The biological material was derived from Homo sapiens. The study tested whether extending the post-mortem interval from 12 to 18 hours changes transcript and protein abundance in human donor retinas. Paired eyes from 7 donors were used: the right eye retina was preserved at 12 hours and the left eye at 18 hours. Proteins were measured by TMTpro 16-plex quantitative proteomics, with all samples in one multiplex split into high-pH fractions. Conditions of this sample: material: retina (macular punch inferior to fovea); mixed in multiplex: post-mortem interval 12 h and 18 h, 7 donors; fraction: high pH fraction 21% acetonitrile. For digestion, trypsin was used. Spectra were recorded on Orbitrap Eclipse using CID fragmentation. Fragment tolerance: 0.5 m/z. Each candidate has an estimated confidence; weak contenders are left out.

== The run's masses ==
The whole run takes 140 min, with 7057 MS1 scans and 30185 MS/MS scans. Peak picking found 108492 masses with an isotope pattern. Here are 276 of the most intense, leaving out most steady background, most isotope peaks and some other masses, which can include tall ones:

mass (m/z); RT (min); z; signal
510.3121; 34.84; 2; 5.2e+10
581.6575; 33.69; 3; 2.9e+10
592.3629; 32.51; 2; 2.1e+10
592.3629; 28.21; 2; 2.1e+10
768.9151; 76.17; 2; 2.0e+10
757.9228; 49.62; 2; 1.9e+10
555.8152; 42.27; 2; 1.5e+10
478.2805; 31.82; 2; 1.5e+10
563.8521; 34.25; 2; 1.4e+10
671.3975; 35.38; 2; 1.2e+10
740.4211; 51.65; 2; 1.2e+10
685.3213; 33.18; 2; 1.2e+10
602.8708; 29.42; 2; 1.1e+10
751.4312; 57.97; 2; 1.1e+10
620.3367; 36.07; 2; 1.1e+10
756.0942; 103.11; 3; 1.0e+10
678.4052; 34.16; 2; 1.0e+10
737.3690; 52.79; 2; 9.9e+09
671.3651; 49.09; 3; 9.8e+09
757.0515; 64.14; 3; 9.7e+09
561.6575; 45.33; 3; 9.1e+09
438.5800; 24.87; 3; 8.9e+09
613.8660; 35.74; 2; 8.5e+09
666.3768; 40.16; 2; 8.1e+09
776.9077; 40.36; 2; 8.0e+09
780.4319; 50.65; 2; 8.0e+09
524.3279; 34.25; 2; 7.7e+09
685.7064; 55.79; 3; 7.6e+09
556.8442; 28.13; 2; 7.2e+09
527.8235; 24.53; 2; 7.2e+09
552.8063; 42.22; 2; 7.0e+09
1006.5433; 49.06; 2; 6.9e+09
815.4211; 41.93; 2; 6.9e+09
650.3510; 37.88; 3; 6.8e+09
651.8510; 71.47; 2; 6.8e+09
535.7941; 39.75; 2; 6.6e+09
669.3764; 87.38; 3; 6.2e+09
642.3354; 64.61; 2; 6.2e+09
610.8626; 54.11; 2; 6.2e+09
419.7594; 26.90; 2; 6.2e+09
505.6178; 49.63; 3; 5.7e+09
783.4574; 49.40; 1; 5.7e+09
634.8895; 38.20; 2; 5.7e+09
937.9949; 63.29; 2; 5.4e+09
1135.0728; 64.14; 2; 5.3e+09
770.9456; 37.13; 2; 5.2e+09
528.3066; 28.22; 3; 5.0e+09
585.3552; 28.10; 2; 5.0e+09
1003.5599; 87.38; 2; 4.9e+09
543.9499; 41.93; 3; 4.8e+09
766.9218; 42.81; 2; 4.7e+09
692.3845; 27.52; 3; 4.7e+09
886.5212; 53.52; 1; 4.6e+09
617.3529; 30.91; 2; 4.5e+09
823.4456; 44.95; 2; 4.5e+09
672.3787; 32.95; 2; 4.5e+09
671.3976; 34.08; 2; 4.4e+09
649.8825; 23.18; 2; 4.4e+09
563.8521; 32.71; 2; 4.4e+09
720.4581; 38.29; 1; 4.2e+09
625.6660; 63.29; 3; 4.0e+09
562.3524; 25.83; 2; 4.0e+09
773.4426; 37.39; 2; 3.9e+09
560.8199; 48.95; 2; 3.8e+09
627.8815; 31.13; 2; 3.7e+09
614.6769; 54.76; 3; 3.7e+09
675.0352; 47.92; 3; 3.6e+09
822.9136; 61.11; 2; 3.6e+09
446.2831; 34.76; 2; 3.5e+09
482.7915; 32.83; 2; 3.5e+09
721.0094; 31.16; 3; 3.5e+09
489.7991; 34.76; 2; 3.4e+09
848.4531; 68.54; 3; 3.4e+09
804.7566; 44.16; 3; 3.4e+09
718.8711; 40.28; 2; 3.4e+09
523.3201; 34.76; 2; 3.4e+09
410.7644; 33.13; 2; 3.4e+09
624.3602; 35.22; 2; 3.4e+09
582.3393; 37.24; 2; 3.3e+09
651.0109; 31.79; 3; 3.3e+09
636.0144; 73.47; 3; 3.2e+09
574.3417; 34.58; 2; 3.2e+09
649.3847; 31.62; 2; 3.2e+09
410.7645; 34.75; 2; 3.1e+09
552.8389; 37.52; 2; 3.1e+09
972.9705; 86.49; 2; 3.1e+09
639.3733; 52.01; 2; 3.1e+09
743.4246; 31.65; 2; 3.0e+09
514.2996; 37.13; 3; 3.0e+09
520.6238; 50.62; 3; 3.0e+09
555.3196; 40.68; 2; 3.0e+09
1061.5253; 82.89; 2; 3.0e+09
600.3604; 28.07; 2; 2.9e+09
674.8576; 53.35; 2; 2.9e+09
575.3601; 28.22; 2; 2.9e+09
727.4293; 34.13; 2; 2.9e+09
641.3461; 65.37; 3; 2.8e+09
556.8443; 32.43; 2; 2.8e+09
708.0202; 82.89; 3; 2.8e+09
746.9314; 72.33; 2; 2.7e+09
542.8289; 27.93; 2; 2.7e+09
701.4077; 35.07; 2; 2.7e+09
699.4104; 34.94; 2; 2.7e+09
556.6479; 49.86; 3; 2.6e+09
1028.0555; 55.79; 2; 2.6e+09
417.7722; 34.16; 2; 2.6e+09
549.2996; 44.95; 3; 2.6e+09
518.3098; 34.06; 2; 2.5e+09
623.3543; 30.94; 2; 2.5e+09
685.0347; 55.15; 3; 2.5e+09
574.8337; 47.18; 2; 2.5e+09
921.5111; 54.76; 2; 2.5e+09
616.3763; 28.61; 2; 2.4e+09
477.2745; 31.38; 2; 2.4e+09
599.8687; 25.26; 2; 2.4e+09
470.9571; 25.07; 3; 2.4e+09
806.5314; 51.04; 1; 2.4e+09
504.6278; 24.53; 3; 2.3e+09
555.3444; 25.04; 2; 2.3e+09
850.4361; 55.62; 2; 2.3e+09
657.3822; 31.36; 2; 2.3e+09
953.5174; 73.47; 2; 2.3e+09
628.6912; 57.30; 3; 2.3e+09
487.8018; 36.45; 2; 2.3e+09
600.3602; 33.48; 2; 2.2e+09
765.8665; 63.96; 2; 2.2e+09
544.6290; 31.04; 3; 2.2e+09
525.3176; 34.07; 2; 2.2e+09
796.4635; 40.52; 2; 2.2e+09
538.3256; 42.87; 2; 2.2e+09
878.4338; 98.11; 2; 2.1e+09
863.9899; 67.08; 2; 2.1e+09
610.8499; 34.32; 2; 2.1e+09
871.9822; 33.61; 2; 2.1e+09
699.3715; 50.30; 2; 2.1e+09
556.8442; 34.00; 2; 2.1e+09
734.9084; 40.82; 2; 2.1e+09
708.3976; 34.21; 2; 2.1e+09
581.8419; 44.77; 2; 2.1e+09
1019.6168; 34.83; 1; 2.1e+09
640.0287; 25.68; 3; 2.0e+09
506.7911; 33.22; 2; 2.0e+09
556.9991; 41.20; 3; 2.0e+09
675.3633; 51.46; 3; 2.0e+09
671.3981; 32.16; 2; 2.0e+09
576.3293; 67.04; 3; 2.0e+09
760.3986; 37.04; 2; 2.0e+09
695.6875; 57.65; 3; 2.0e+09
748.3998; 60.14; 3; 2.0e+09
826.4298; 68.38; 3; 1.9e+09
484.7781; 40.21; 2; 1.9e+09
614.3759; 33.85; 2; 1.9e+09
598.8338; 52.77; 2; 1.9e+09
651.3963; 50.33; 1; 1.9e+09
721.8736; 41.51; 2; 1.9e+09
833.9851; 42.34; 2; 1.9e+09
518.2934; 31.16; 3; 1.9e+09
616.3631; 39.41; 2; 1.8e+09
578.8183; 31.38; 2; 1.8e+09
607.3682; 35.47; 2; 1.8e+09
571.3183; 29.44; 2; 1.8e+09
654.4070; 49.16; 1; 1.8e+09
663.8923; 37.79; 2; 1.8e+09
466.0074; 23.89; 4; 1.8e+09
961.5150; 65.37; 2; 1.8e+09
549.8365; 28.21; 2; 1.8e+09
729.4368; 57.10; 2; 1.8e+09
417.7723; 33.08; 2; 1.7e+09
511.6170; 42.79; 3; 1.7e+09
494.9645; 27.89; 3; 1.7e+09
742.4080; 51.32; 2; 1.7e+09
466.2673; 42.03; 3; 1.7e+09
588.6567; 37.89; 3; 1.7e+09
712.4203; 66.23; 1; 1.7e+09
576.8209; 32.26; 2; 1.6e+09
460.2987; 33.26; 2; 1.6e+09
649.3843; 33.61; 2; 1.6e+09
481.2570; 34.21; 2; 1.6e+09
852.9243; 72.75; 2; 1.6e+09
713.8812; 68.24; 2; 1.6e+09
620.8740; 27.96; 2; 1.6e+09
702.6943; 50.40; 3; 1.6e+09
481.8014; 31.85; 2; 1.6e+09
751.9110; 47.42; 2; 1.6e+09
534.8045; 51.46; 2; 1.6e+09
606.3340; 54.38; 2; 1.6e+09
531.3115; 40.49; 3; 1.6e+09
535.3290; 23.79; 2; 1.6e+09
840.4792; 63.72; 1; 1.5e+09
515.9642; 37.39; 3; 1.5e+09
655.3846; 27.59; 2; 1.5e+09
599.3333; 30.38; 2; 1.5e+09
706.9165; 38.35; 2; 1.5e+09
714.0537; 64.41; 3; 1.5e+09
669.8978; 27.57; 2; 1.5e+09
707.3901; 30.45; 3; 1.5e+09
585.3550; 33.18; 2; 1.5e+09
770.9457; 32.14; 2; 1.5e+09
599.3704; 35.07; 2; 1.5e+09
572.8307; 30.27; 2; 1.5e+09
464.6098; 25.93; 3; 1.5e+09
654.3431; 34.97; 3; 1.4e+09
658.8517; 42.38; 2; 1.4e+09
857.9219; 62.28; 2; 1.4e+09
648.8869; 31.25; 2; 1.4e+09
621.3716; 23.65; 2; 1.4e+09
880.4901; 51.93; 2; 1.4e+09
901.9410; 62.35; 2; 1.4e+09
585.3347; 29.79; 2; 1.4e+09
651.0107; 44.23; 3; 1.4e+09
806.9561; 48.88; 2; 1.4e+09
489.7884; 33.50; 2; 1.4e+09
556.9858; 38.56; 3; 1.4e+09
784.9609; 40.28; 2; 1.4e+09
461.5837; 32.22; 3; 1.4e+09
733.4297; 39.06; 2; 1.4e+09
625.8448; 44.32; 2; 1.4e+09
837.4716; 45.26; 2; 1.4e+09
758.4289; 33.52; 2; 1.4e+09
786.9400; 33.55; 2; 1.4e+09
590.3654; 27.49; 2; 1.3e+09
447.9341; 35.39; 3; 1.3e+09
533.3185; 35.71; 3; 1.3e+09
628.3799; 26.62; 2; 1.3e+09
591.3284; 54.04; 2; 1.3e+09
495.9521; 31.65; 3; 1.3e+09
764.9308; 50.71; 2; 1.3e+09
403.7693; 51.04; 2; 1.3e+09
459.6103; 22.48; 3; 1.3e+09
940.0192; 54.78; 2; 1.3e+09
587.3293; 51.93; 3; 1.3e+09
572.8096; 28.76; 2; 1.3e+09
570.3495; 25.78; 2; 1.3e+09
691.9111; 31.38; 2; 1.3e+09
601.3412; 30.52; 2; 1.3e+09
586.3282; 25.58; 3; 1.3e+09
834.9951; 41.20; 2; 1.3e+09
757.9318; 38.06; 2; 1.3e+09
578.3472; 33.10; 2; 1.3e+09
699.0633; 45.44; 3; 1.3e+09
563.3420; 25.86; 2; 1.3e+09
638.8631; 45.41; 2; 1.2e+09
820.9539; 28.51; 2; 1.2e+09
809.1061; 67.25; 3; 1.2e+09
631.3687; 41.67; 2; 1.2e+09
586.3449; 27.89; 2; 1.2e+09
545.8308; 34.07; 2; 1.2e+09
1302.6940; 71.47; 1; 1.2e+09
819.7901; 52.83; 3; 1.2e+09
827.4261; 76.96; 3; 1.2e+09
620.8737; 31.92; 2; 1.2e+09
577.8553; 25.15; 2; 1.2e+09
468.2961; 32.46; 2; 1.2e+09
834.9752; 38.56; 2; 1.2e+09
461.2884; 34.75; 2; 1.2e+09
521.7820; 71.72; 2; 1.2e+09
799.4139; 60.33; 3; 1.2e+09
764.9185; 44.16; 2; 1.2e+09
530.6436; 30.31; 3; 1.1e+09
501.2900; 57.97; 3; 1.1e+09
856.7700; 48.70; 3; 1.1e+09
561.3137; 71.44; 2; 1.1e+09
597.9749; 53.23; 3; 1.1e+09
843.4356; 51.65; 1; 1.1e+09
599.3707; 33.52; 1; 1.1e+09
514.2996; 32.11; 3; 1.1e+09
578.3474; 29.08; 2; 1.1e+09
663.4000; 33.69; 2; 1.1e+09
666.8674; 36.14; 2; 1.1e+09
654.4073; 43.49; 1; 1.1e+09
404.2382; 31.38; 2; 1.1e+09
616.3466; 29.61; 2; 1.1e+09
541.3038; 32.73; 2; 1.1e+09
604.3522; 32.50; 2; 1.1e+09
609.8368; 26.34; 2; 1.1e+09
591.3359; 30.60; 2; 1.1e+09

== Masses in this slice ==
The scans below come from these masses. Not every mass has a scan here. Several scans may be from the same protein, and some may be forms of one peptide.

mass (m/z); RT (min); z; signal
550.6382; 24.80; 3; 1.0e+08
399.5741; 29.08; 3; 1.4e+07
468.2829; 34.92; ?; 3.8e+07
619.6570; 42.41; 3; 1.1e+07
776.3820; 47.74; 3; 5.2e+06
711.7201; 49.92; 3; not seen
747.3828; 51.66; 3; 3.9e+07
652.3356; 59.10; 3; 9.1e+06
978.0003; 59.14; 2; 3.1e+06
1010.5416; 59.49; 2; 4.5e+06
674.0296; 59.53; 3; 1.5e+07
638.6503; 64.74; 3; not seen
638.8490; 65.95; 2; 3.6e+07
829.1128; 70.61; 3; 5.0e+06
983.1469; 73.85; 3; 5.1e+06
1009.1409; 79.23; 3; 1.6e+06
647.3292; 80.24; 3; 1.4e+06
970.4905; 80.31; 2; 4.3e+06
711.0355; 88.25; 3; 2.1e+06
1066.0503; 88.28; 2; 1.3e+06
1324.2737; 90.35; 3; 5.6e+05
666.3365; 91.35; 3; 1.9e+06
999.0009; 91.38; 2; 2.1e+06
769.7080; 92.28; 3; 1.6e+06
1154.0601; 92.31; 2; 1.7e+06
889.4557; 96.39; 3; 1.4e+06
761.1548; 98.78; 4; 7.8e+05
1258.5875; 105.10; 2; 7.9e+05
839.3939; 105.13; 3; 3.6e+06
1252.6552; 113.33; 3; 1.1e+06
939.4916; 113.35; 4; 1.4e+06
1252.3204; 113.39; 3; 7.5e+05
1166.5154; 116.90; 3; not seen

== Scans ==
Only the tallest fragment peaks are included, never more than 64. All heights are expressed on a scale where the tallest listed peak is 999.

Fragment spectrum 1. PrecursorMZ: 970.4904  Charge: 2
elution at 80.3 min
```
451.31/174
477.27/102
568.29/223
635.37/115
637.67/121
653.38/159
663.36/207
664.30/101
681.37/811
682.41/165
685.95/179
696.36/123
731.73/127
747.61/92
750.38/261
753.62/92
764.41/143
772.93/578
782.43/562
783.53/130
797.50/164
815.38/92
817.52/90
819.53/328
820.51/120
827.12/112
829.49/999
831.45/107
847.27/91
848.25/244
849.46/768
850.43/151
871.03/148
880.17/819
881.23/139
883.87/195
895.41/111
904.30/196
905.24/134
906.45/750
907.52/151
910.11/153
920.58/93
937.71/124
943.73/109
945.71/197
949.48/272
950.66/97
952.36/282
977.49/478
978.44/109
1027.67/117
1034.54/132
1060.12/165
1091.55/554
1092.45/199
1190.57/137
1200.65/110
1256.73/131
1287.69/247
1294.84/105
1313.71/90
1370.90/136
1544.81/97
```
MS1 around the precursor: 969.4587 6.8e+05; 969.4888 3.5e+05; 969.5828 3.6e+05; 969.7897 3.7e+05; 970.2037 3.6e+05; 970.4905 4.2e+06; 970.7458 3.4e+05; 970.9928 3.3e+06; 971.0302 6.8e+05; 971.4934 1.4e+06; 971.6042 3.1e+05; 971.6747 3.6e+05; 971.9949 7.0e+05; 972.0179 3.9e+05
Proposed sequence: [TMTpro]-GDWSVGAPGGVQEITY
ID confidence: 0.99
Source protein: Far upstream element-binding protein 3 (FUBP3, Q96I24)
Annotated peaks:
477.27 → b2
635.37 → a3
653.38 → y5
663.36 → b3
664.30 → b3 isotope
750.38 → b4
831.45 → b5-18
849.46 → b5
850.43 → b5 isotope
906.45 → b6
907.52 → b6 isotope
949.48 → a7
977.49 → b7
978.44 → b7 isotope
1034.54 → y10
1091.55 → y11
1092.45 → y11 isotope
1190.57 → y12
1287.69 → b11
1544.81 → b13

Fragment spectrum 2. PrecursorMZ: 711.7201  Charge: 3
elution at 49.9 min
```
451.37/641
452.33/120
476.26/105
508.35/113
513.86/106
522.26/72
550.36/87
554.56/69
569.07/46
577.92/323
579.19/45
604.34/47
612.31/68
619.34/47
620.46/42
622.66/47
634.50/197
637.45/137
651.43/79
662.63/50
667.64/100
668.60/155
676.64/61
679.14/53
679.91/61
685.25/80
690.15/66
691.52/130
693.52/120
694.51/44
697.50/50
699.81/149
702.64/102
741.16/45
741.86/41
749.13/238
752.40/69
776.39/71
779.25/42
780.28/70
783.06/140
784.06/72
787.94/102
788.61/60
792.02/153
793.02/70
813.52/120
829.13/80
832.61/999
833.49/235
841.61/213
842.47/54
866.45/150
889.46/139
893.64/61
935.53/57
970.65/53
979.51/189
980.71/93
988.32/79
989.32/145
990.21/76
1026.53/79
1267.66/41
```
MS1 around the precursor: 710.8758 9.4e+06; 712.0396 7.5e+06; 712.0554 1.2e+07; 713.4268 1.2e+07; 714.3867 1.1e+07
Proposed sequence: [TMTpro]-DEINLHQLNDEGK[TMTpro]
ID confidence: 0.99
Source protein: Protein prune homolog 2 (PRUNE2, Q8WUY3)
Annotated peaks:
451.37 → y1
452.33 → y1 isotope
508.35 → y2
513.86 → b6^2+
577.92 → b7^2+
619.34 → y3-18
634.50 → b8^2+
637.45 → y3
691.52 → b9^2+
749.13 → b10^2+
752.40 → y4
776.39 → b4
813.52 → b11^2+
866.45 → y5
889.46 → b5
979.51 → y6
1026.53 → b6
1267.66 → b8

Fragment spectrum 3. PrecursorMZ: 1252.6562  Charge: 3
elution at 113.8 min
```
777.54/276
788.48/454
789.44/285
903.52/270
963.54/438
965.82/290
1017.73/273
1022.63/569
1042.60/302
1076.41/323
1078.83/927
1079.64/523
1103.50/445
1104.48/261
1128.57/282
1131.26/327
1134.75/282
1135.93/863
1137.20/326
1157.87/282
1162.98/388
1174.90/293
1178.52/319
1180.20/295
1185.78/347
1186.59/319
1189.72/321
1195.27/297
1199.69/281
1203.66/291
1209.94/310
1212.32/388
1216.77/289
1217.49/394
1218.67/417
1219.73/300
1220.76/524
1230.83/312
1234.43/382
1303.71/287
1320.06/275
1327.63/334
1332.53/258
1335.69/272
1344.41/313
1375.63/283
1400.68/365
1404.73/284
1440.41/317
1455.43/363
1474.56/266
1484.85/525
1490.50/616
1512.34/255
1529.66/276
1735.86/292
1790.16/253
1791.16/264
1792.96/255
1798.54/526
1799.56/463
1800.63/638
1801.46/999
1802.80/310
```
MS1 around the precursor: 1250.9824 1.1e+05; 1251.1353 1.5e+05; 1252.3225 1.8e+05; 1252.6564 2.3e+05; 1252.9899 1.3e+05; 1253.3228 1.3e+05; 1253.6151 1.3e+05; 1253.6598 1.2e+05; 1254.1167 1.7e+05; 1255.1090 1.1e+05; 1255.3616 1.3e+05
Proposed sequence: [TMTpro]-DLEDADLLIQLEAFEEAK[TMTpro]AEDEEELLR selected as M+1
ID confidence: 0.90
Source protein: Inverted formin-2 (INF2, Q27J81)
Annotated peaks:
777.54 → b4
788.48 → y6
789.44 → y6 isotope
903.52 → y7
963.54 → b6
1076.41 → b7
1103.50 → y9
1104.48 → y9 isotope
1162.98 → y17^2+
1189.72 → b8
1735.86 → y12

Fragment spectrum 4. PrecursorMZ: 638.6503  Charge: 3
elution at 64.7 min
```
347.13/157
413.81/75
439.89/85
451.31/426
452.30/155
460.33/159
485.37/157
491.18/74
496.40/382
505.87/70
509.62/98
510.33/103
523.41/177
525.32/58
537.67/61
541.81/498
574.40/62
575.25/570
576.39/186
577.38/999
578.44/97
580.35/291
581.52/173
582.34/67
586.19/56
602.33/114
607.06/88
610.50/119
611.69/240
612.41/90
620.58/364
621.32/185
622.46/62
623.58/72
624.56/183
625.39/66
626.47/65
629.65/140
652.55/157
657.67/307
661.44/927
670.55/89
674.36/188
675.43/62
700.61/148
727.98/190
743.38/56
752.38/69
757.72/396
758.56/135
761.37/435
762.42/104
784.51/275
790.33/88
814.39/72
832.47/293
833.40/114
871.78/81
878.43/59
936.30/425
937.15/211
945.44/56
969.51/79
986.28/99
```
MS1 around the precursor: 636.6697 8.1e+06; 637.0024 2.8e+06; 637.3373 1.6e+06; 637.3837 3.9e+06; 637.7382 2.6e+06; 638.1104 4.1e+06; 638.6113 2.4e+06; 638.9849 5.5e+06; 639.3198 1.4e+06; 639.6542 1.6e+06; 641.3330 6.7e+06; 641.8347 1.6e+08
Proposed sequence: [TMTpro]-DGFQGC[Carbamidomethyl]LASVDLN[Deamidated]GR
ID confidence: 0.90
Source protein: Neurexin-2 (NRXN2, Q9P2S2) (or a close relative)
Annotated peaks:
347.13 → y3
460.33 → y4
541.81 → b7^2+
575.25 → y5
576.39 → y5 isotope
577.38 → b8^2+
620.58 → b9^2+
661.44 → b10-18^2+
670.55 → b10^2+
674.36 → y6
675.43 → y6 isotope
727.98 → b11^2+
743.38 → y7-18
752.38 → b4
761.37 → y7
762.42 → y7 isotope
784.51 → b12^2+
814.39 → y8-18
832.47 → y8
833.40 → y8 isotope
945.44 → y9
969.51 → b6

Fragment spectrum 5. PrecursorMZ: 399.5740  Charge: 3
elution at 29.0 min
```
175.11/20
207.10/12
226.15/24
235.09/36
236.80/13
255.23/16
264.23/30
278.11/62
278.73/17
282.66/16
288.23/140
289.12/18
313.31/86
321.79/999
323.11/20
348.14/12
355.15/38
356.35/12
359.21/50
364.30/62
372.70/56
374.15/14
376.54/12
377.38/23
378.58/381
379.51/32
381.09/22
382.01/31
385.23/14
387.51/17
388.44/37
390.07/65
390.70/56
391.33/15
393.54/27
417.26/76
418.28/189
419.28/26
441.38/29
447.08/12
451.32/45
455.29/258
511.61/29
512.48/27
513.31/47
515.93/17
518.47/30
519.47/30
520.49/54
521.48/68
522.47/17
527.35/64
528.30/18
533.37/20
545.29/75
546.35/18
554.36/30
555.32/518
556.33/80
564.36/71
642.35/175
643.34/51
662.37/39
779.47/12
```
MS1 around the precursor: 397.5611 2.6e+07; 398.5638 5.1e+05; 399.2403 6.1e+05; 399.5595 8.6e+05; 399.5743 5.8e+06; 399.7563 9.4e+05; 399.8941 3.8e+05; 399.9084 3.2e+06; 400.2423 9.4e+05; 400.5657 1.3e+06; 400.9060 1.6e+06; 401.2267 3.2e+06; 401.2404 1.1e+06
Proposed sequence: [TMTpro]-IHPQELR
ID confidence: 0.99
Source protein: DNA damage-binding protein 1 (DDB1, Q16531) (or a close relative)
Annotated peaks:
175.11 → y1
288.23 → y2
321.79 → y5^2+
417.26 → y3
418.28 → b1
419.28 → b1 isotope
455.29 → b5^2+
545.29 → y4
546.35 → y4 isotope
555.32 → b2
556.33 → b2 isotope
642.35 → y5
643.34 → y5 isotope

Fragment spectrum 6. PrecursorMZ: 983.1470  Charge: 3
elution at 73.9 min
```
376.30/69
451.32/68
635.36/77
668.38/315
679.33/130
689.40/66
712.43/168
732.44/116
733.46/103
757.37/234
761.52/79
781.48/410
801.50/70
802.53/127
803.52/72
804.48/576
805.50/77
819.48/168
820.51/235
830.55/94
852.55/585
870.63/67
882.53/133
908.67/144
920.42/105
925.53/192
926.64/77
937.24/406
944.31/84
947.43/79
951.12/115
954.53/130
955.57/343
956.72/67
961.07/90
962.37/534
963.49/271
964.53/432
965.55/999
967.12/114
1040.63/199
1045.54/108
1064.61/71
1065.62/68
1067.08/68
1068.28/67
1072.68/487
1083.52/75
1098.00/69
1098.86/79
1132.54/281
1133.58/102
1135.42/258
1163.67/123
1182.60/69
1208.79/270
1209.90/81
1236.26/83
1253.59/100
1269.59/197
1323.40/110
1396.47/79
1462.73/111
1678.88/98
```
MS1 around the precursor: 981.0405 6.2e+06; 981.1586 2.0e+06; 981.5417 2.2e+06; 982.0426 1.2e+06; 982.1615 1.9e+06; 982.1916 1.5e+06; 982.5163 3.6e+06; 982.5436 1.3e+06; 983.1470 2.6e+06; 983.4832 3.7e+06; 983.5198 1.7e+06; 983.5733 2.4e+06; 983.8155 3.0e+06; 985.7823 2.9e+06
Proposed sequence: [TMTpro]-GDVIDPYVC[Carbamidomethyl]IEIHGIPADC[Carbamidomethyl]SEQR
ID confidence: 0.99
Source protein: Inactive phospholipase C-like protein 1 (PLCL1, Q15111)
Annotated peaks:
451.32 → b6^2+
635.36 → y11^2+
679.33 → y5
689.40 → b4
804.48 → b5
805.50 → b5 isotope
908.67 → b13^2+
937.24 → b14^2+
962.37 → y8
963.49 → y8 isotope
1064.61 → b7
1072.68 → y18^2+
1132.54 → y10
1133.58 → y10 isotope
1135.42 → b18^2+
1163.67 → b8
1236.26 → y21^2+
1269.59 → y11
1323.40 → b21^2+
1678.88 → b12

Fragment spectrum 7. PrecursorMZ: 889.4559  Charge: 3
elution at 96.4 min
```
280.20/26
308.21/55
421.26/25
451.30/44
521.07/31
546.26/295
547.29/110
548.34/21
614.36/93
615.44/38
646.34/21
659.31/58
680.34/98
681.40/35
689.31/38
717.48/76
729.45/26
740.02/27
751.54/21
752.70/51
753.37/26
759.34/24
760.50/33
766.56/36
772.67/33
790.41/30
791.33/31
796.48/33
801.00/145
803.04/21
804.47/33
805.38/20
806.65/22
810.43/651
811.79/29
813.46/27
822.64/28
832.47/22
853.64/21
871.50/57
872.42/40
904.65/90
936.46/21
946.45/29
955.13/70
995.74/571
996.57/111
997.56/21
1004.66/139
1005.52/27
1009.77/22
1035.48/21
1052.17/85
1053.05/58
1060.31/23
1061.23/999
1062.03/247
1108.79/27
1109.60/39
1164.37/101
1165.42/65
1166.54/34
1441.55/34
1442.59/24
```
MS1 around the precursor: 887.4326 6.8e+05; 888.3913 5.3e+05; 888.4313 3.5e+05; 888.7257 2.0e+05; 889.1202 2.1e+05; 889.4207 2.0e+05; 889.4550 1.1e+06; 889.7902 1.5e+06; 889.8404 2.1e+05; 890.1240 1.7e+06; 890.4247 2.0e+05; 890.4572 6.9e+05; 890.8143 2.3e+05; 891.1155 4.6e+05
Proposed sequence: [TMTpro]-EFVPSNAELDSENATVLPPIGY
ID confidence: 0.60
Source protein: Protein prune homolog 2 (PRUNE2, Q8WUY3), if the peptide is right
Annotated peaks:
546.26 → y5
547.29 → y5 isotope
659.31 → y6
680.34 → b3
681.40 → b3 isotope
759.34 → b4-18
904.65 → b14^2+
955.13 → b15^2+
995.74 → b16-18^2+
1004.66 → b16^2+
1052.17 → b17-18^2+
1061.23 → b17^2+
1109.60 → b18^2+

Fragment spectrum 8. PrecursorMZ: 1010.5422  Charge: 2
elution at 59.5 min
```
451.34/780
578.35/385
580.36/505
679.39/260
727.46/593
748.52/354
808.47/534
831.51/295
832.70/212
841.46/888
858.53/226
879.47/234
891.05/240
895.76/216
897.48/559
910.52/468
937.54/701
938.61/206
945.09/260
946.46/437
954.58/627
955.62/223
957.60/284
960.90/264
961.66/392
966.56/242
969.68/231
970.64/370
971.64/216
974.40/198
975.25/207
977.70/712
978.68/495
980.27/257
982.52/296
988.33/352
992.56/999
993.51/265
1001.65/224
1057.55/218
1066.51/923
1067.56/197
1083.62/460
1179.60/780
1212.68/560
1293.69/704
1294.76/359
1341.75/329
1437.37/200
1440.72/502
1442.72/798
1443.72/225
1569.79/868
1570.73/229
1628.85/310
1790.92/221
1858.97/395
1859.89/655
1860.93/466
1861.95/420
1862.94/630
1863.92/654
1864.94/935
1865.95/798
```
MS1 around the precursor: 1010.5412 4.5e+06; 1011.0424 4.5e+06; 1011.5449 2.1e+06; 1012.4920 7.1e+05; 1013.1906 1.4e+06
Proposed sequence: [TMTpro]-SSVTEEELNFEK[TMTpro]
ID confidence: 0.99
Source protein: Cytoplasmic protein NCK2 (NCK2, O43639)
Annotated peaks:
451.34 → y1 or a2
578.35 → b3
580.36 → y2
679.39 → b4
727.46 → y3
808.47 → b5
841.46 → y4
937.54 → b6
938.61 → b6 isotope
954.58 → y5
955.62 → y5 isotope
1001.65 → parent-18^2+
1066.51 → b7
1067.56 → b7 isotope
1083.62 → y6
1179.60 → b8
1212.68 → y7
1293.69 → b9
1294.76 → b9 isotope
1341.75 → y8
1440.72 → b10
1442.72 → y9
1443.72 → y9 isotope
1569.79 → b11
1570.73 → b11 isotope
1628.85 → y11

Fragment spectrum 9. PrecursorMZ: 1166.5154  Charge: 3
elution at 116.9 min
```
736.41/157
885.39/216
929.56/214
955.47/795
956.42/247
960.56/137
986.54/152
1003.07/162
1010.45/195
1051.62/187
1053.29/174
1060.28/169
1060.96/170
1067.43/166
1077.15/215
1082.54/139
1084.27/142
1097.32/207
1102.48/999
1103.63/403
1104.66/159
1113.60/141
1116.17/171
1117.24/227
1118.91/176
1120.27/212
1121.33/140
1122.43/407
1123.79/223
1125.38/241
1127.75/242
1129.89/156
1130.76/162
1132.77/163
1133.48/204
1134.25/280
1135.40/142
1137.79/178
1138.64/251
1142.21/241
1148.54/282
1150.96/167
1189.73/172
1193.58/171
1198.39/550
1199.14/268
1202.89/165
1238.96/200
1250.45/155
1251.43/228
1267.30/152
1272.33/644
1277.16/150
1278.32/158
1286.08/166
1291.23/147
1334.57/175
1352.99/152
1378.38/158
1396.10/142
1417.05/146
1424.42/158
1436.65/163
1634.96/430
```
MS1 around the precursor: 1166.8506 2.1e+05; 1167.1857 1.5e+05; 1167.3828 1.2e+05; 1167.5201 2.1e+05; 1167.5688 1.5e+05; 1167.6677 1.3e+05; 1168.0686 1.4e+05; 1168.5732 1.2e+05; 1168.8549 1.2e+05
Proposed sequence: [TMTpro]-VQTDDGSDAGWEEYFDYIFPEDAANQPN
ID confidence: 0.90
Source protein: Crooked neck-like protein 1 (CRNKL1, Q9BZJ0)
Annotated peaks:
929.56 → b14^2+
955.47 → y9
956.42 → y9 isotope
1003.07 → b15^2+
1051.62 → b16-18^2+
1102.48 → y10
1103.63 → y10 isotope
1122.43 → b8
1142.21 → b17^2+
1193.58 → b9
1198.39 → b18^2+
1250.45 → b10
1272.33 → b19^2+
1436.65 → b11
1634.96 → b26^2+

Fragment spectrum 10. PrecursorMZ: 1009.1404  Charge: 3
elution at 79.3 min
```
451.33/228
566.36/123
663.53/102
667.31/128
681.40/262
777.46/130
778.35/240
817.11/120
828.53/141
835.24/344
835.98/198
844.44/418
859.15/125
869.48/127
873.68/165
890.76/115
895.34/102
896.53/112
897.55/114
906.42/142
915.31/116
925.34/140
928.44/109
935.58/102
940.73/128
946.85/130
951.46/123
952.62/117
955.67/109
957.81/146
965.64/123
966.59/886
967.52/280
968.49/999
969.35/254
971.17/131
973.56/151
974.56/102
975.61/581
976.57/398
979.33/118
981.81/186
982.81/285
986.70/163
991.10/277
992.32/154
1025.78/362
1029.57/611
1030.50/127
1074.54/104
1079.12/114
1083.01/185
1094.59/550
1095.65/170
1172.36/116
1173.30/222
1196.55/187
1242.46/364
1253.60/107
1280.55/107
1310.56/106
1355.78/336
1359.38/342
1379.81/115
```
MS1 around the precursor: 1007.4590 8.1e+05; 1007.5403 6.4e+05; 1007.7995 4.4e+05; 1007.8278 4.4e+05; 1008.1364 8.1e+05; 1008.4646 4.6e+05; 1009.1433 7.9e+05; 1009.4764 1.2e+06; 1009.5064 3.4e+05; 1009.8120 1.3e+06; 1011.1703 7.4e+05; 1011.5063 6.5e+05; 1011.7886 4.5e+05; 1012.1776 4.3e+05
Proposed sequence: [TMTpro]-YEDR[Deamidated]VPMYEEQWSYYDDK[TMTpro]
ID confidence: 0.90
Source protein: Tight junction protein 1 (TJP1, Q07157)
Annotated peaks:
451.33 → y1
566.36 → y2
681.40 → y3
844.44 → y4
869.48 → b4
873.68 → b11^2+
951.46 → b5-17
966.59 → b12^2+
968.49 → b5
969.35 → b5 isotope
1029.57 → y13^2+
1079.12 → y14^2+
1094.59 → y6
1095.65 → y6 isotope
1173.30 → b15^2+
1196.55 → b7
1280.55 → y7

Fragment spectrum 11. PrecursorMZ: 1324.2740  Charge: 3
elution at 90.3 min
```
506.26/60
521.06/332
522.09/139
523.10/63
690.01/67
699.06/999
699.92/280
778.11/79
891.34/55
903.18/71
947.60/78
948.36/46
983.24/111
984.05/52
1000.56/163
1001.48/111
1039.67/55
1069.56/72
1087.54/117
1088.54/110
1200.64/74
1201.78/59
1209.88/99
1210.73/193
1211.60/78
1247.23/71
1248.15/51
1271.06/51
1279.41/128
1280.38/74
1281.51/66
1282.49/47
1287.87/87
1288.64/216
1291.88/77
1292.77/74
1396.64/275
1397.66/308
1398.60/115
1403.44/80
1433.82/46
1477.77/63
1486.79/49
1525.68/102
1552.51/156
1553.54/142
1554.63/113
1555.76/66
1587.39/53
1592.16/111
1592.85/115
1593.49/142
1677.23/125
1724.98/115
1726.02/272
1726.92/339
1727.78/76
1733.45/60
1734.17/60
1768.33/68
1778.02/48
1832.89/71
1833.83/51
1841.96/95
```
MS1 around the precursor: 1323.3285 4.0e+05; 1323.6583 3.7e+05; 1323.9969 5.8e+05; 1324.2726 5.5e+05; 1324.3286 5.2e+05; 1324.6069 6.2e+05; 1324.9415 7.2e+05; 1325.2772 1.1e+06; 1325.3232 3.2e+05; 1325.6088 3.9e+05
Proposed sequence: [TMTpro]-AEDEEC[Carbamidomethyl]ENDGVGGNLLC[Carbamidomethyl]SYGTPPDSPGNLLSFPR
ID confidence: 0.90
Source protein: Phosphatidylinositol 5-phosphate 4-kinase type-2 beta (PIP4K2B, P78356)
Annotated peaks:
506.26 → y4
699.06 → y13^2+ or b9^2+
778.11 → y15^2+
983.24 → y18^2+
1000.56 → y9
1001.48 → y9 isotope
1039.67 → y19^2+
1069.56 → y10-18
1087.54 → y10
1209.88 → y23^2+
1287.87 → b21^2+ or y25^2+
1396.64 → y13 or b9
1525.68 → b26-18^2+
1552.51 → b11
1553.54 → b11 isotope
1733.45 → b30^2+

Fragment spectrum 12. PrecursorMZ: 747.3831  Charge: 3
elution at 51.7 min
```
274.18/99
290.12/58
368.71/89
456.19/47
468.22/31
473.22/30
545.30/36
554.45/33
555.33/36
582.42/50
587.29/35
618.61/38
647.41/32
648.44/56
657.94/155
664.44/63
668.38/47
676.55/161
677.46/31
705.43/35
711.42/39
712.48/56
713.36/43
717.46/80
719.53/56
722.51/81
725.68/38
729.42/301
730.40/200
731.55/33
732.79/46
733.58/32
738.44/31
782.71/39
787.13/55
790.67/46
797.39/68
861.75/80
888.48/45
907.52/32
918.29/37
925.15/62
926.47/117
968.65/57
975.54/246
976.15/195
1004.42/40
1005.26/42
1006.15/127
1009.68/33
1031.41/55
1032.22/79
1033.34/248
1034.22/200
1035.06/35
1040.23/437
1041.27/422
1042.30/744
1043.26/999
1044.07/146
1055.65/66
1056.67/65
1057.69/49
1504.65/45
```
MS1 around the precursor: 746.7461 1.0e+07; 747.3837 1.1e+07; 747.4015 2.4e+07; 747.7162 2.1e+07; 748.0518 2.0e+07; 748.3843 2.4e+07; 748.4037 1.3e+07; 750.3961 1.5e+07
Proposed sequence: [TMTpro]-SFEEEFGTASDK[TMTpro]ER
ID confidence: 0.90
Source protein: Crooked neck-like protein 1 (CRNKL1, Q9BZJ0)
Annotated peaks:
368.71 → y3^2+
657.94 → y9^2+
668.38 → b3
719.53 → y3-17
722.51 → y10^2+
787.13 → y11^2+
797.39 → b4
925.15 → y13^2+
926.47 → b5
1009.68 → y6
1033.34 → b13^2+
1504.65 → b11

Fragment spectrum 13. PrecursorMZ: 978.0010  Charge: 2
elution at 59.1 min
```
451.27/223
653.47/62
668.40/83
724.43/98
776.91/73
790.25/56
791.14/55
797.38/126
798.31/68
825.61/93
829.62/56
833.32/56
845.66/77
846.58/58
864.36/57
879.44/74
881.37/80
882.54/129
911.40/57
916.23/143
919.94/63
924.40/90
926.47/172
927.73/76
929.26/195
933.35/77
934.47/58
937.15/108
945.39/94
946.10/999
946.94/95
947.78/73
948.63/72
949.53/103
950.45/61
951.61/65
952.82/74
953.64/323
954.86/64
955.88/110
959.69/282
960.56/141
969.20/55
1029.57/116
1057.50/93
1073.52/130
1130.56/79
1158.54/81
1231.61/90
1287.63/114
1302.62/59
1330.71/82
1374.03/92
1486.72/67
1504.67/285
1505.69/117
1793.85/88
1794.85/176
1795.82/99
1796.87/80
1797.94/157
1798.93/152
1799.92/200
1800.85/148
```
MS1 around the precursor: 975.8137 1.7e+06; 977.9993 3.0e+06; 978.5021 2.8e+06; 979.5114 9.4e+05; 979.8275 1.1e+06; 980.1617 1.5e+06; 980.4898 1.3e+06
Against scan 12, this peptide measures about 285.14 Da lighter. The peaks in common include that scan's b3, b4, b5 and b11. Moved by the same mass: that scan's y6 to 724.43 (y4 here).
Proposed sequence: [TMTpro]-SFEEEFGTASDK[TMTpro]
ID confidence: 0.99
Source protein: Crooked neck-like protein 1 (CRNKL1, Q9BZJ0)
Annotated peaks:
451.27 → y1
653.47 → y3
668.40 → b3
724.43 → y4
797.38 → b4
798.31 → b4 isotope
825.61 → y5
864.36 → y6-18
882.54 → y6
926.47 → b5
969.20 → parent-18^2+
1029.57 → y7
1073.52 → b6
1130.56 → b7
1158.54 → y8
1231.61 → b8
1287.63 → y9
1302.62 → b9
1486.72 → b11-18
1504.67 → b11
1505.69 → b11 isotope

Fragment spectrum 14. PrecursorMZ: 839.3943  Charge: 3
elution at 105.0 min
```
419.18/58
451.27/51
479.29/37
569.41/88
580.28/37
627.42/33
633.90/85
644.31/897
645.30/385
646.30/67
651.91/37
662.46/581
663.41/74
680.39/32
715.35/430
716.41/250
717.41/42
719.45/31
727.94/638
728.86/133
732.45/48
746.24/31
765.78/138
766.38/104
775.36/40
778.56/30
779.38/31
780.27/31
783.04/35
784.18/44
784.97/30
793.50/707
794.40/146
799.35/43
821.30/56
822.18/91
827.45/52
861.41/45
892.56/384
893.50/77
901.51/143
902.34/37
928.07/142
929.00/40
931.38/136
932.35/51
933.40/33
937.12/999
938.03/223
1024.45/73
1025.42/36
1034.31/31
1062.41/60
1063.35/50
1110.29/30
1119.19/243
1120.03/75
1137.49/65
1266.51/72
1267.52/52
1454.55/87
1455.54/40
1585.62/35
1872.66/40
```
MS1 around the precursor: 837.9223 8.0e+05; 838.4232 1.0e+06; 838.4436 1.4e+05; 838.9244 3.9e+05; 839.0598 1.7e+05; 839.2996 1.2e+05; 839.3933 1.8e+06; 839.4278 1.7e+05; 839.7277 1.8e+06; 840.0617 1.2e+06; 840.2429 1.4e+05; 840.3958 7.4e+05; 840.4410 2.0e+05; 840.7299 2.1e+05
Proposed sequence: [TMTpro]-NPTDEYLEGMMSEAPGPINF
ID confidence: 0.99
Source protein: Myosin regulatory light polypeptide 9 (MYL9, P24844)
Annotated peaks:
419.18 → b1
569.41 → b7^2+
633.90 → b8^2+
644.31 → y6
645.30 → y6 isotope
662.46 → b9^2+
715.35 → y7
716.41 → y7 isotope
727.94 → b10^2+
732.45 → b4
793.50 → b11^2+
861.41 → b5
892.56 → b13-18^2+
901.51 → b13^2+
928.07 → b14-18^2+
931.38 → y9
932.35 → y9 isotope
937.12 → b14^2+
1024.45 → b6
1025.42 → b6 isotope
1119.19 → b18^2+
1137.49 → b7
1266.51 → b8
1267.52 → b8 isotope
1454.55 → b10
1455.54 → b10 isotope
1585.62 → b11
1872.66 → b14

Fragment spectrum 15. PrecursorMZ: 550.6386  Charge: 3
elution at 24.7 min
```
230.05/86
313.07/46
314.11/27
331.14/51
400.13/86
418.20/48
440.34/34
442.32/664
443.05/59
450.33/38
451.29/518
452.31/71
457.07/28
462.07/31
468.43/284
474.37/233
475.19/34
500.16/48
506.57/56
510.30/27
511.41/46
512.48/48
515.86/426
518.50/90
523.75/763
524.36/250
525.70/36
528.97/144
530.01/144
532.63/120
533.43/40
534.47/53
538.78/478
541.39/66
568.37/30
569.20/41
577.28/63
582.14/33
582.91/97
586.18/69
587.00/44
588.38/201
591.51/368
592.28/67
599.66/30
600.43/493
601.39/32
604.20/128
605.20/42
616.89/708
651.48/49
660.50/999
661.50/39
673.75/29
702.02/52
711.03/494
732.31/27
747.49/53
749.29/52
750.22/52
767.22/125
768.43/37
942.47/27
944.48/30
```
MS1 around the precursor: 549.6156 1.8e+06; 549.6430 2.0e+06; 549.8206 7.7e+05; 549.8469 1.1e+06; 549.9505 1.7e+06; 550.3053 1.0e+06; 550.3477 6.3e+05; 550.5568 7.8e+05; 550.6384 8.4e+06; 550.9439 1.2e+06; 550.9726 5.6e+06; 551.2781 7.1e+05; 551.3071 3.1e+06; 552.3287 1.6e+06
Proposed sequence: NDTSGEYK[TMTpro]K[TMTpro]
ID confidence: 0.99
Source protein: Annexin A6 (ANXA6, P08133)
Annotated peaks:
230.05 → b2
313.07 → b3-18
331.14 → b3
400.13 → b4-18
418.20 → b4
442.32 → y2^2+
451.29 → y1
452.31 → y1 isotope
468.43 → y7-18^3+
474.37 → y7^3+
523.75 → y3^2+
588.38 → y4^2+
591.51 → b8-18^2+
600.43 → b8^2+
604.20 → b6
605.20 → b6 isotope
616.89 → y5^2+
660.50 → y6^2+
711.03 → y7^2+
767.22 → b7

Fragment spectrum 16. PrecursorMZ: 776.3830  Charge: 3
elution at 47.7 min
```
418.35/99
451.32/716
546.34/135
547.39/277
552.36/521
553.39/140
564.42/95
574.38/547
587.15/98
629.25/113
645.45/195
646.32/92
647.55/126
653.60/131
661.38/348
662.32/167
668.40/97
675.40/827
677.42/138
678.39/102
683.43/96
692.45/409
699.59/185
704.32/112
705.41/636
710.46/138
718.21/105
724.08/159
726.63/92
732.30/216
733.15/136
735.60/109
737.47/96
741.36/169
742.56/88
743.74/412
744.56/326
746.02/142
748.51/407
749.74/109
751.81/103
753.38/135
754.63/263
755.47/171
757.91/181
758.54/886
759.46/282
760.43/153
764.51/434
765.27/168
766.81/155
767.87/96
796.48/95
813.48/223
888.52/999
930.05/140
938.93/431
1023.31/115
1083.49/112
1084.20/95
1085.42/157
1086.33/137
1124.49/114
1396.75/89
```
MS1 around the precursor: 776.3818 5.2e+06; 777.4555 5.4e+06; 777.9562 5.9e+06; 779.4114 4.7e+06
Proposed sequence: [TMTpro]-NSGETTETSDGMNFTK[TMTpro]
ID confidence: 0.99
Source protein: Protein prune homolog 2 (PRUNE2, Q8WUY3)
Annotated peaks:
451.32 → y1
552.36 → y2
553.39 → y2 isotope
683.43 → b11-18^2+
692.45 → b11^2+ or b4
757.91 → b12^2+
796.48 → y4-17
813.48 → y4
888.52 → b14^2+
930.05 → b15-18^2+
938.93 → b15^2+
1124.49 → b8

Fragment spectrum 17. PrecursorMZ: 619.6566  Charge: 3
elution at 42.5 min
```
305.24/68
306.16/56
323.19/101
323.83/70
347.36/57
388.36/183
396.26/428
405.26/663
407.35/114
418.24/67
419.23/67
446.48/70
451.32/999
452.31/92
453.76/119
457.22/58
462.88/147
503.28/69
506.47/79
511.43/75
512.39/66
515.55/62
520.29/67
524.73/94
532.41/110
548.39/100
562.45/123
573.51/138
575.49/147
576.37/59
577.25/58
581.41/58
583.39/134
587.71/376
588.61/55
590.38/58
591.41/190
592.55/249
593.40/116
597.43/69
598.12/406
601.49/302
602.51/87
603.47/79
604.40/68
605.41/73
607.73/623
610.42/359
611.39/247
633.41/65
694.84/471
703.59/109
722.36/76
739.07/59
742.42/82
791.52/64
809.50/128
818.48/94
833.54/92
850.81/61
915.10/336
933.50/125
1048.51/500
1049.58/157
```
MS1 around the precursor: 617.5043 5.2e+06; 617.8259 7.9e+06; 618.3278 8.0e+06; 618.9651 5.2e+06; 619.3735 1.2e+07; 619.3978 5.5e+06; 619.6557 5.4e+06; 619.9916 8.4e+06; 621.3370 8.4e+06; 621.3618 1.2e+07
Proposed sequence: [TMTpro]-LSSPEDDPTC[Carbamidomethyl]K[TMTpro]
ID confidence: 0.99
Source protein: Dipeptidyl peptidase 8 (DPP8, Q6V1X1)
Annotated peaks:
405.26 → y4^2+
418.24 → b1
451.32 → y1
452.31 → y1 isotope
453.76 → y5-18^2+
462.88 → y5^2+
520.29 → y6^2+
524.73 → b7^2+
573.51 → b8^2+
611.39 → y2
633.41 → y8^2+
694.84 → b10-18^2+
791.52 → y4-18
809.50 → y4
818.48 → b5
933.50 → b6
1048.51 → b7
1049.58 → b7 isotope

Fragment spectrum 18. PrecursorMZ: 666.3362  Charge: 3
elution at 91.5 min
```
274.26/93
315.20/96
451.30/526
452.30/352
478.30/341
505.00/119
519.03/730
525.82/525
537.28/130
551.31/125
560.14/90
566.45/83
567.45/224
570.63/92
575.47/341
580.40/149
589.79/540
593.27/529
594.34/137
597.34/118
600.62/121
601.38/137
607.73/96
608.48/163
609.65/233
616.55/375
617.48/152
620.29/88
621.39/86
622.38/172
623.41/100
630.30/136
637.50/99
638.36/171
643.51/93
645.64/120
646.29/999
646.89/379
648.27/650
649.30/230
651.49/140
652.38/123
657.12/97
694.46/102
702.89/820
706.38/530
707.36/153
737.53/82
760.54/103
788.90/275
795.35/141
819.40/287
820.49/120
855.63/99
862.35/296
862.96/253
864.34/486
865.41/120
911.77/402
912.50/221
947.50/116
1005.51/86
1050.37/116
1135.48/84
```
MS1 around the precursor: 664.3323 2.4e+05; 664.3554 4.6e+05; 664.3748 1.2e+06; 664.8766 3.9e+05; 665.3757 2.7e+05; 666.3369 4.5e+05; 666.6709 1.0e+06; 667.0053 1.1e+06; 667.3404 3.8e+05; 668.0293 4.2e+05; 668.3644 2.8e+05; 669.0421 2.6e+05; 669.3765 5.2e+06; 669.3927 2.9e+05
Proposed sequence: [TMTpro]-ADEDEWQLLDGFVR
ID confidence: 0.99
Source protein: GATOR1 complex protein DEPDC5 (DEPDC5, O75140)
Annotated peaks:
274.26 → y2
478.30 → y4
525.82 → b6^2+
567.45 → y9^2+
589.79 → b7^2+
593.27 → y5
594.34 → y5 isotope
620.29 → b3
637.50 → b8-18^2+
646.29 → b8^2+
702.89 → b9^2+
706.38 → y6
707.36 → y6 isotope
760.54 → b10^2+
788.90 → b11^2+
819.40 → y7
820.49 → y7 isotope
862.35 → b12^2+
864.34 → b5
865.41 → b5 isotope
911.77 → b13^2+
947.50 → y8
1050.37 → b6

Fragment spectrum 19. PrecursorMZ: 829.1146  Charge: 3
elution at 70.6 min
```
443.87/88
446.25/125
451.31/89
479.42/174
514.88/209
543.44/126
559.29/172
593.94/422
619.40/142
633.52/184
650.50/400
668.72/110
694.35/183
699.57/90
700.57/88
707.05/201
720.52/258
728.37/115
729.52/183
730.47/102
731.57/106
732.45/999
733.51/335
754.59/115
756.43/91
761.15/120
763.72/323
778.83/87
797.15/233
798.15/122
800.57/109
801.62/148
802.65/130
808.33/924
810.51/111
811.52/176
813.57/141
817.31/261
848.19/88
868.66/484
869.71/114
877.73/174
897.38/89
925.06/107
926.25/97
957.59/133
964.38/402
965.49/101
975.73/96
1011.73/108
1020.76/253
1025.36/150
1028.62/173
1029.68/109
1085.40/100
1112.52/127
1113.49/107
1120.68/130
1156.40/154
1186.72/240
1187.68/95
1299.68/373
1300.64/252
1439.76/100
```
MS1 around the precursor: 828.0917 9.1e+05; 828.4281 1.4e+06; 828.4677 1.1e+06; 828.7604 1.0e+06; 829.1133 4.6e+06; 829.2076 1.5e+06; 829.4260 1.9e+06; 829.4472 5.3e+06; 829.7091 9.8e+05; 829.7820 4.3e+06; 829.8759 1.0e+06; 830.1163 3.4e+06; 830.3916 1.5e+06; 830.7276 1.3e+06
Proposed sequence: [TMTpro]-SGVALPGAAGTPADSEAGLLEAAR
ID confidence: 0.90
Source protein: Inactive phospholipase C-like protein 1 (PLCL1, Q15111)
Annotated peaks:
446.25 → y4
559.29 → y5
593.94 → b11^2+
619.40 → b4
633.52 → b12-18^2+
650.50 → y13^2+
729.52 → y7 or y15^2+
732.45 → b5
733.51 → b5 isotope
800.57 → y8 or y17^2+
811.52 → b6-18
868.66 → y19-18^2+ or b7-18
877.73 → y19^2+
957.59 → b8
964.38 → b19^2+
1011.73 → b20-18^2+
1020.76 → b20^2+
1028.62 → b9
1029.68 → b9 isotope
1120.68 → b22^2+
1156.40 → b23^2+
1186.72 → b11
1187.68 → b11 isotope
1299.68 → y13
1300.64 → y13 isotope
1439.76 → y15-18

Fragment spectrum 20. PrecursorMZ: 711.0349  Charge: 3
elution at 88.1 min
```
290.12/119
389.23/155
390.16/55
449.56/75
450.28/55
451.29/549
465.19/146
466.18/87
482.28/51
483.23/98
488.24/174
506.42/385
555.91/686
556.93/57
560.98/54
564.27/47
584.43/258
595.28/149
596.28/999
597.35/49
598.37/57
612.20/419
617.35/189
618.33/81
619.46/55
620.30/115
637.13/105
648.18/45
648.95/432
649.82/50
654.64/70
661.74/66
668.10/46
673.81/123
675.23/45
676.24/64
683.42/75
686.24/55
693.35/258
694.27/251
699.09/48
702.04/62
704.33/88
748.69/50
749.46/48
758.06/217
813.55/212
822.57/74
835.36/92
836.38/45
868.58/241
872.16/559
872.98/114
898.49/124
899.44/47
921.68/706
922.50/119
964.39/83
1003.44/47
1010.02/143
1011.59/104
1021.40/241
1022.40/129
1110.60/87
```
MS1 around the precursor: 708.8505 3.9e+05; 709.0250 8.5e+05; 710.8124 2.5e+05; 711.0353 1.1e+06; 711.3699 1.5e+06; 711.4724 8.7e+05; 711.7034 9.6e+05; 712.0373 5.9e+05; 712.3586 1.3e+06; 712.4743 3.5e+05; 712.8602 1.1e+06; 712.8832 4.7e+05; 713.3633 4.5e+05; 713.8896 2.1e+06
Proposed sequence: [TMTpro]-YTSIELVGEMSEVVDR
ID confidence: 0.90
Source protein: Transportin-3 (TNPO3, Q9Y5L0)
Annotated peaks:
290.12 → y2
389.23 → y3
390.16 → y3 isotope
488.24 → y4
506.42 → b6^2+
555.91 → b7^2+
560.98 → y10^2+
584.43 → b8^2+
617.35 → y5
618.33 → y5 isotope
648.95 → b9^2+
704.33 → y6
758.06 → b11^2+
813.55 → b12-18^2+
822.57 → b12^2+
835.36 → y7
836.38 → y7 isotope
872.16 → b13^2+
898.49 → b5
899.44 → b5 isotope
921.68 → b14^2+
964.39 → y8
1003.44 → y9-18
1011.59 → b6
1021.40 → y9
1022.40 → y9 isotope
1110.60 → b7

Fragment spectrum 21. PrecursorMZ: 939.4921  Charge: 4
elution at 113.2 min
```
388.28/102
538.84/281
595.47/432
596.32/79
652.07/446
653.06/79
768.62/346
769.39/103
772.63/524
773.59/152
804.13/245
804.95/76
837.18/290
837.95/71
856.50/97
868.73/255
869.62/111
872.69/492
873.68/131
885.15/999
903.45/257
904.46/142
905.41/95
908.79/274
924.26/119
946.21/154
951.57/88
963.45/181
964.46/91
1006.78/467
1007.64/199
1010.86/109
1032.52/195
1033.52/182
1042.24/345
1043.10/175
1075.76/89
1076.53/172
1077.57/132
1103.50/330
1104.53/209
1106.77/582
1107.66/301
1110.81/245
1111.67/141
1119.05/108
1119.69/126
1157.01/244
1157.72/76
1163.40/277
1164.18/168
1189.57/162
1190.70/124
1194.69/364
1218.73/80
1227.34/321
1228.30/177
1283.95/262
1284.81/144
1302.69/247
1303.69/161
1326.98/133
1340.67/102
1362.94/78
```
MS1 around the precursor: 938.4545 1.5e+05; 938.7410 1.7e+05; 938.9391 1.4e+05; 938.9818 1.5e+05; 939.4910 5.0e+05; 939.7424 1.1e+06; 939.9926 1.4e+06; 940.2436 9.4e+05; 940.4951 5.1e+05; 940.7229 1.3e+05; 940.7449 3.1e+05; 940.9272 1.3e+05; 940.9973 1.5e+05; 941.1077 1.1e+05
Proposed sequence: [TMTpro]-DLEDADLLIQLEAFEEAK[TMTpro]AEDEEELLR
ID confidence: 0.99
Source protein: Inverted formin-2 (INF2, Q27J81)
Annotated peaks:
595.47 → b8^2+
652.07 → b9^2+
768.62 → y10^2+
772.63 → b11^2+
804.13 → y11^2+
868.73 → y12^2+
872.69 → b13^2+
903.45 → y7
904.46 → y7 isotope
946.21 → b14^2+
963.45 → b6
964.46 → b6 isotope
1006.78 → y14^2+
1010.86 → b15^2+
1032.52 → y8
1042.24 → y15^2+
1076.53 → b7
1077.57 → b7 isotope
1103.50 → y9
1104.53 → y9 isotope
1106.77 → y16^2+
1110.81 → b17^2+
1163.40 → y17^2+
1189.57 → b8
1190.70 → b8 isotope
1227.34 → y18^2+
1283.95 → y19^2+
1302.69 → b9
1303.69 → b9 isotope
1326.98 → b18^2+
1340.67 → y20^2+

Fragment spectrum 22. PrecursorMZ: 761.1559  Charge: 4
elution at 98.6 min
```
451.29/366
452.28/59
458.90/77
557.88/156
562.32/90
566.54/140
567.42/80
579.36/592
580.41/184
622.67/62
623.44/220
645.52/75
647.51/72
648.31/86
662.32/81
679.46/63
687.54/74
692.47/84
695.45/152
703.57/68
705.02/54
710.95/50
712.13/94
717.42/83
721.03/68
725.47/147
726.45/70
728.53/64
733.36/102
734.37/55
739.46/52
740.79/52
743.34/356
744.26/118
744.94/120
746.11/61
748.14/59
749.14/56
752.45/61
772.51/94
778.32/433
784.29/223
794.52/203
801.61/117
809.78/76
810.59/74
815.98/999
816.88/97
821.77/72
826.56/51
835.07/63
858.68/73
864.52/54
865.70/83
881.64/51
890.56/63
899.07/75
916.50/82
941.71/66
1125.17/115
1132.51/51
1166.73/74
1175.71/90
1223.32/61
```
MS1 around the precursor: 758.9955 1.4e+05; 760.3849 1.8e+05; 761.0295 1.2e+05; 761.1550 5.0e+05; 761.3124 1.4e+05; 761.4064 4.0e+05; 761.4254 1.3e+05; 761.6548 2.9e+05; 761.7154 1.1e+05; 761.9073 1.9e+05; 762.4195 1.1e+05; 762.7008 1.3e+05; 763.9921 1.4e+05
Proposed sequence: [TMTpro]-IQQLESELQDLEM[Oxidation]ENQTLQK[TMTpro]
ID confidence: 0.90
Source protein: Girdin (CCDC88A, Q3V6T2)
Annotated peaks:
451.29 → y1
452.28 → y1 isotope
562.32 → y2-17
579.36 → y2
580.41 → y2 isotope
692.47 → y3
744.94 → b10^2+
801.61 → b11^2+
835.07 → y11^2+
899.07 → y12^2+
916.50 → b5
1125.17 → b16^2+
1132.51 → b7
1175.71 → b17^2+ or y17-18^2+

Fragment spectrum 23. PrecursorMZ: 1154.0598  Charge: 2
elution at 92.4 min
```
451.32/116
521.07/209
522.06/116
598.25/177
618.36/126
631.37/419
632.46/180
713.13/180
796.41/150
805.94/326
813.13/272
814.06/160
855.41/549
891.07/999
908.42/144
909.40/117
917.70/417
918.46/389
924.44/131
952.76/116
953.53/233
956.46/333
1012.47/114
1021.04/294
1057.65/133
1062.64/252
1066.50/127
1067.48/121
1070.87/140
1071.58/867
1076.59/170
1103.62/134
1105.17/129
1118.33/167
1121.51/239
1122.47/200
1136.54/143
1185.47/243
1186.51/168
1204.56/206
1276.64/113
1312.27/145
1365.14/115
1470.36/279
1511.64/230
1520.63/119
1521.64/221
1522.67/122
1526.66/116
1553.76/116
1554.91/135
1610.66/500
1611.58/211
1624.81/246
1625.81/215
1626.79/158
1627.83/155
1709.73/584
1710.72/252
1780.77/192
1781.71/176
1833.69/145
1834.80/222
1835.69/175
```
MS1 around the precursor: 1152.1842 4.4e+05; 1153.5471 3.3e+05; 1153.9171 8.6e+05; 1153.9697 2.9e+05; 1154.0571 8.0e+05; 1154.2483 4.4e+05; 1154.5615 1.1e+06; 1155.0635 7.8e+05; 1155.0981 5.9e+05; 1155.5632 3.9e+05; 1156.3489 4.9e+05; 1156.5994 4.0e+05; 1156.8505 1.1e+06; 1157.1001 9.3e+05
Proposed sequence: [TMTpro]-LNVDSNEQGSYVVAMETF
ID confidence: 0.90
Source protein: DNA damage-binding protein 1 (DDB1, Q16531)
Annotated peaks:
598.25 → y5
631.37 → b3
632.46 → b3 isotope
796.41 → y7
1076.59 → b7
1103.62 → y10
1204.56 → b8
1511.64 → b11
1610.66 → b12
1611.58 → b12 isotope
1709.73 → b13
1710.72 → b13 isotope
1780.77 → b14
1781.71 → b14 isotope

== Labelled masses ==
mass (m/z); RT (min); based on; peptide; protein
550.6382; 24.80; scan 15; NDTSGEYK[TMTpro]K[TMTpro]; ANXA6
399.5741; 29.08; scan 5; [TMTpro]-IHPQELR; DDB1 (or a close relative)
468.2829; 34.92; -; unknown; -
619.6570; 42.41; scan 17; [TMTpro]-LSSPEDDPTC[Carbamidomethyl]K[TMTpro]; DPP8
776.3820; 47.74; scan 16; [TMTpro]-NSGETTETSDGMNFTK[TMTpro]; PRUNE2
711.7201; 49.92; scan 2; [TMTpro]-DEINLHQLNDEGK[TMTpro]; PRUNE2
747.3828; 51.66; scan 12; [TMTpro]-SFEEEFGTASDK[TMTpro]ER; CRNKL1
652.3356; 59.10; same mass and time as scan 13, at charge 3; [TMTpro]-SFEEEFGTASDK[TMTpro]; CRNKL1
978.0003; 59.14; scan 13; [TMTpro]-SFEEEFGTASDK[TMTpro]; CRNKL1
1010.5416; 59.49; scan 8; [TMTpro]-SSVTEEELNFEK[TMTpro]; NCK2
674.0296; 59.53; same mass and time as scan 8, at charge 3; [TMTpro]-SSVTEEELNFEK[TMTpro]; NCK2
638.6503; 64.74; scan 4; [TMTpro]-DGFQGC[Carbamidomethyl]LASVDLN[Deamidated]GR; NRXN2 (or a close relative)
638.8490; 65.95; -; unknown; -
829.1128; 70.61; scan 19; [TMTpro]-SGVALPGAAGTPADSEAGLLEAAR; PLCL1
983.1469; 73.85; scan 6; [TMTpro]-GDVIDPYVC[Carbamidomethyl]IEIHGIPADC[Carbamidomethyl]SEQR; PLCL1
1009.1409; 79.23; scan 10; [TMTpro]-YEDR[Deamidated]VPMYEEQWSYYDDK[TMTpro]; TJP1
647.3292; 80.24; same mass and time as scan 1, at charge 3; [TMTpro]-GDWSVGAPGGVQEITY; FUBP3
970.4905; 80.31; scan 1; [TMTpro]-GDWSVGAPGGVQEITY; FUBP3
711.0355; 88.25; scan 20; [TMTpro]-YTSIELVGEMSEVVDR; TNPO3
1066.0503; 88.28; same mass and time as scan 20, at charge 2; [TMTpro]-YTSIELVGEMSEVVDR; TNPO3
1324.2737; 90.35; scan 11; [TMTpro]-AEDEEC[Carbamidomethyl]ENDGVGGNLLC[Carbamidomethyl]SYGTPPDSPGNLLSFPR; PIP4K2B
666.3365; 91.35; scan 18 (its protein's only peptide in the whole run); [TMTpro]-ADEDEWQLLDGFVR; DEPDC5 (rests on one peptide)
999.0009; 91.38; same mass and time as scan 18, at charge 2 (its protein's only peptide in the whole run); [TMTpro]-ADEDEWQLLDGFVR; DEPDC5 (rests on one peptide)
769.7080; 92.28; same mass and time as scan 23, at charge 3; [TMTpro]-LNVDSNEQGSYVVAMETF; DDB1
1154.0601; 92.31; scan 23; [TMTpro]-LNVDSNEQGSYVVAMETF; DDB1
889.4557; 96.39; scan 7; [TMTpro]-EFVPSNAELDSENATVLPPIGY (uncertain); PRUNE2, if the peptide is right
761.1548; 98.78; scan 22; [TMTpro]-IQQLESELQDLEM[Oxidation]ENQTLQK[TMTpro]; CCDC88A
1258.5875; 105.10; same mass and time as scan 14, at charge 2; [TMTpro]-NPTDEYLEGMMSEAPGPINF; MYL9
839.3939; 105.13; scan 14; [TMTpro]-NPTDEYLEGMMSEAPGPINF; MYL9
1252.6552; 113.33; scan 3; [TMTpro]-DLEDADLLIQLEAFEEAK[TMTpro]AEDEEELLR selected as M+1; INF2
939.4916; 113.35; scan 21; [TMTpro]-DLEDADLLIQLEAFEEAK[TMTpro]AEDEEELLR; INF2
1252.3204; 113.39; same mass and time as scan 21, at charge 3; [TMTpro]-DLEDADLLIQLEAFEEAK[TMTpro]AEDEEELLR; INF2
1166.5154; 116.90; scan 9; [TMTpro]-VQTDDGSDAGWEEYFDYIFPEDAANQPN; CRNKL1

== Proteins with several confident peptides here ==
- Scans 2 and 16: 2 peptides of Protein prune homolog 2 (PRUNE2, Q8WUY3). These scans cover residues 90-102 and 1439-1454 of its 3088 residues. Scan 7 may belong here too.
- Scans 5 and 23: 2 peptides of DNA damage-binding protein 1 (DDB1, Q16531). These scans cover residues 336-353 and 521-527 of its 1140 residues. 1 of the peptides could also come from a close relative.
- Scans 6 and 19: 2 peptides of Inactive phospholipase C-like protein 1 (PLCL1, Q15111). These scans cover residues 47-70 and 743-765 of its 1095 residues.
- Scans 9, 12 and 13: 3 peptides of Crooked neck-like protein 1 (CRNKL1, Q9BZJ0). These scans cover residues 760-773 and 788-815 of its 848 residues.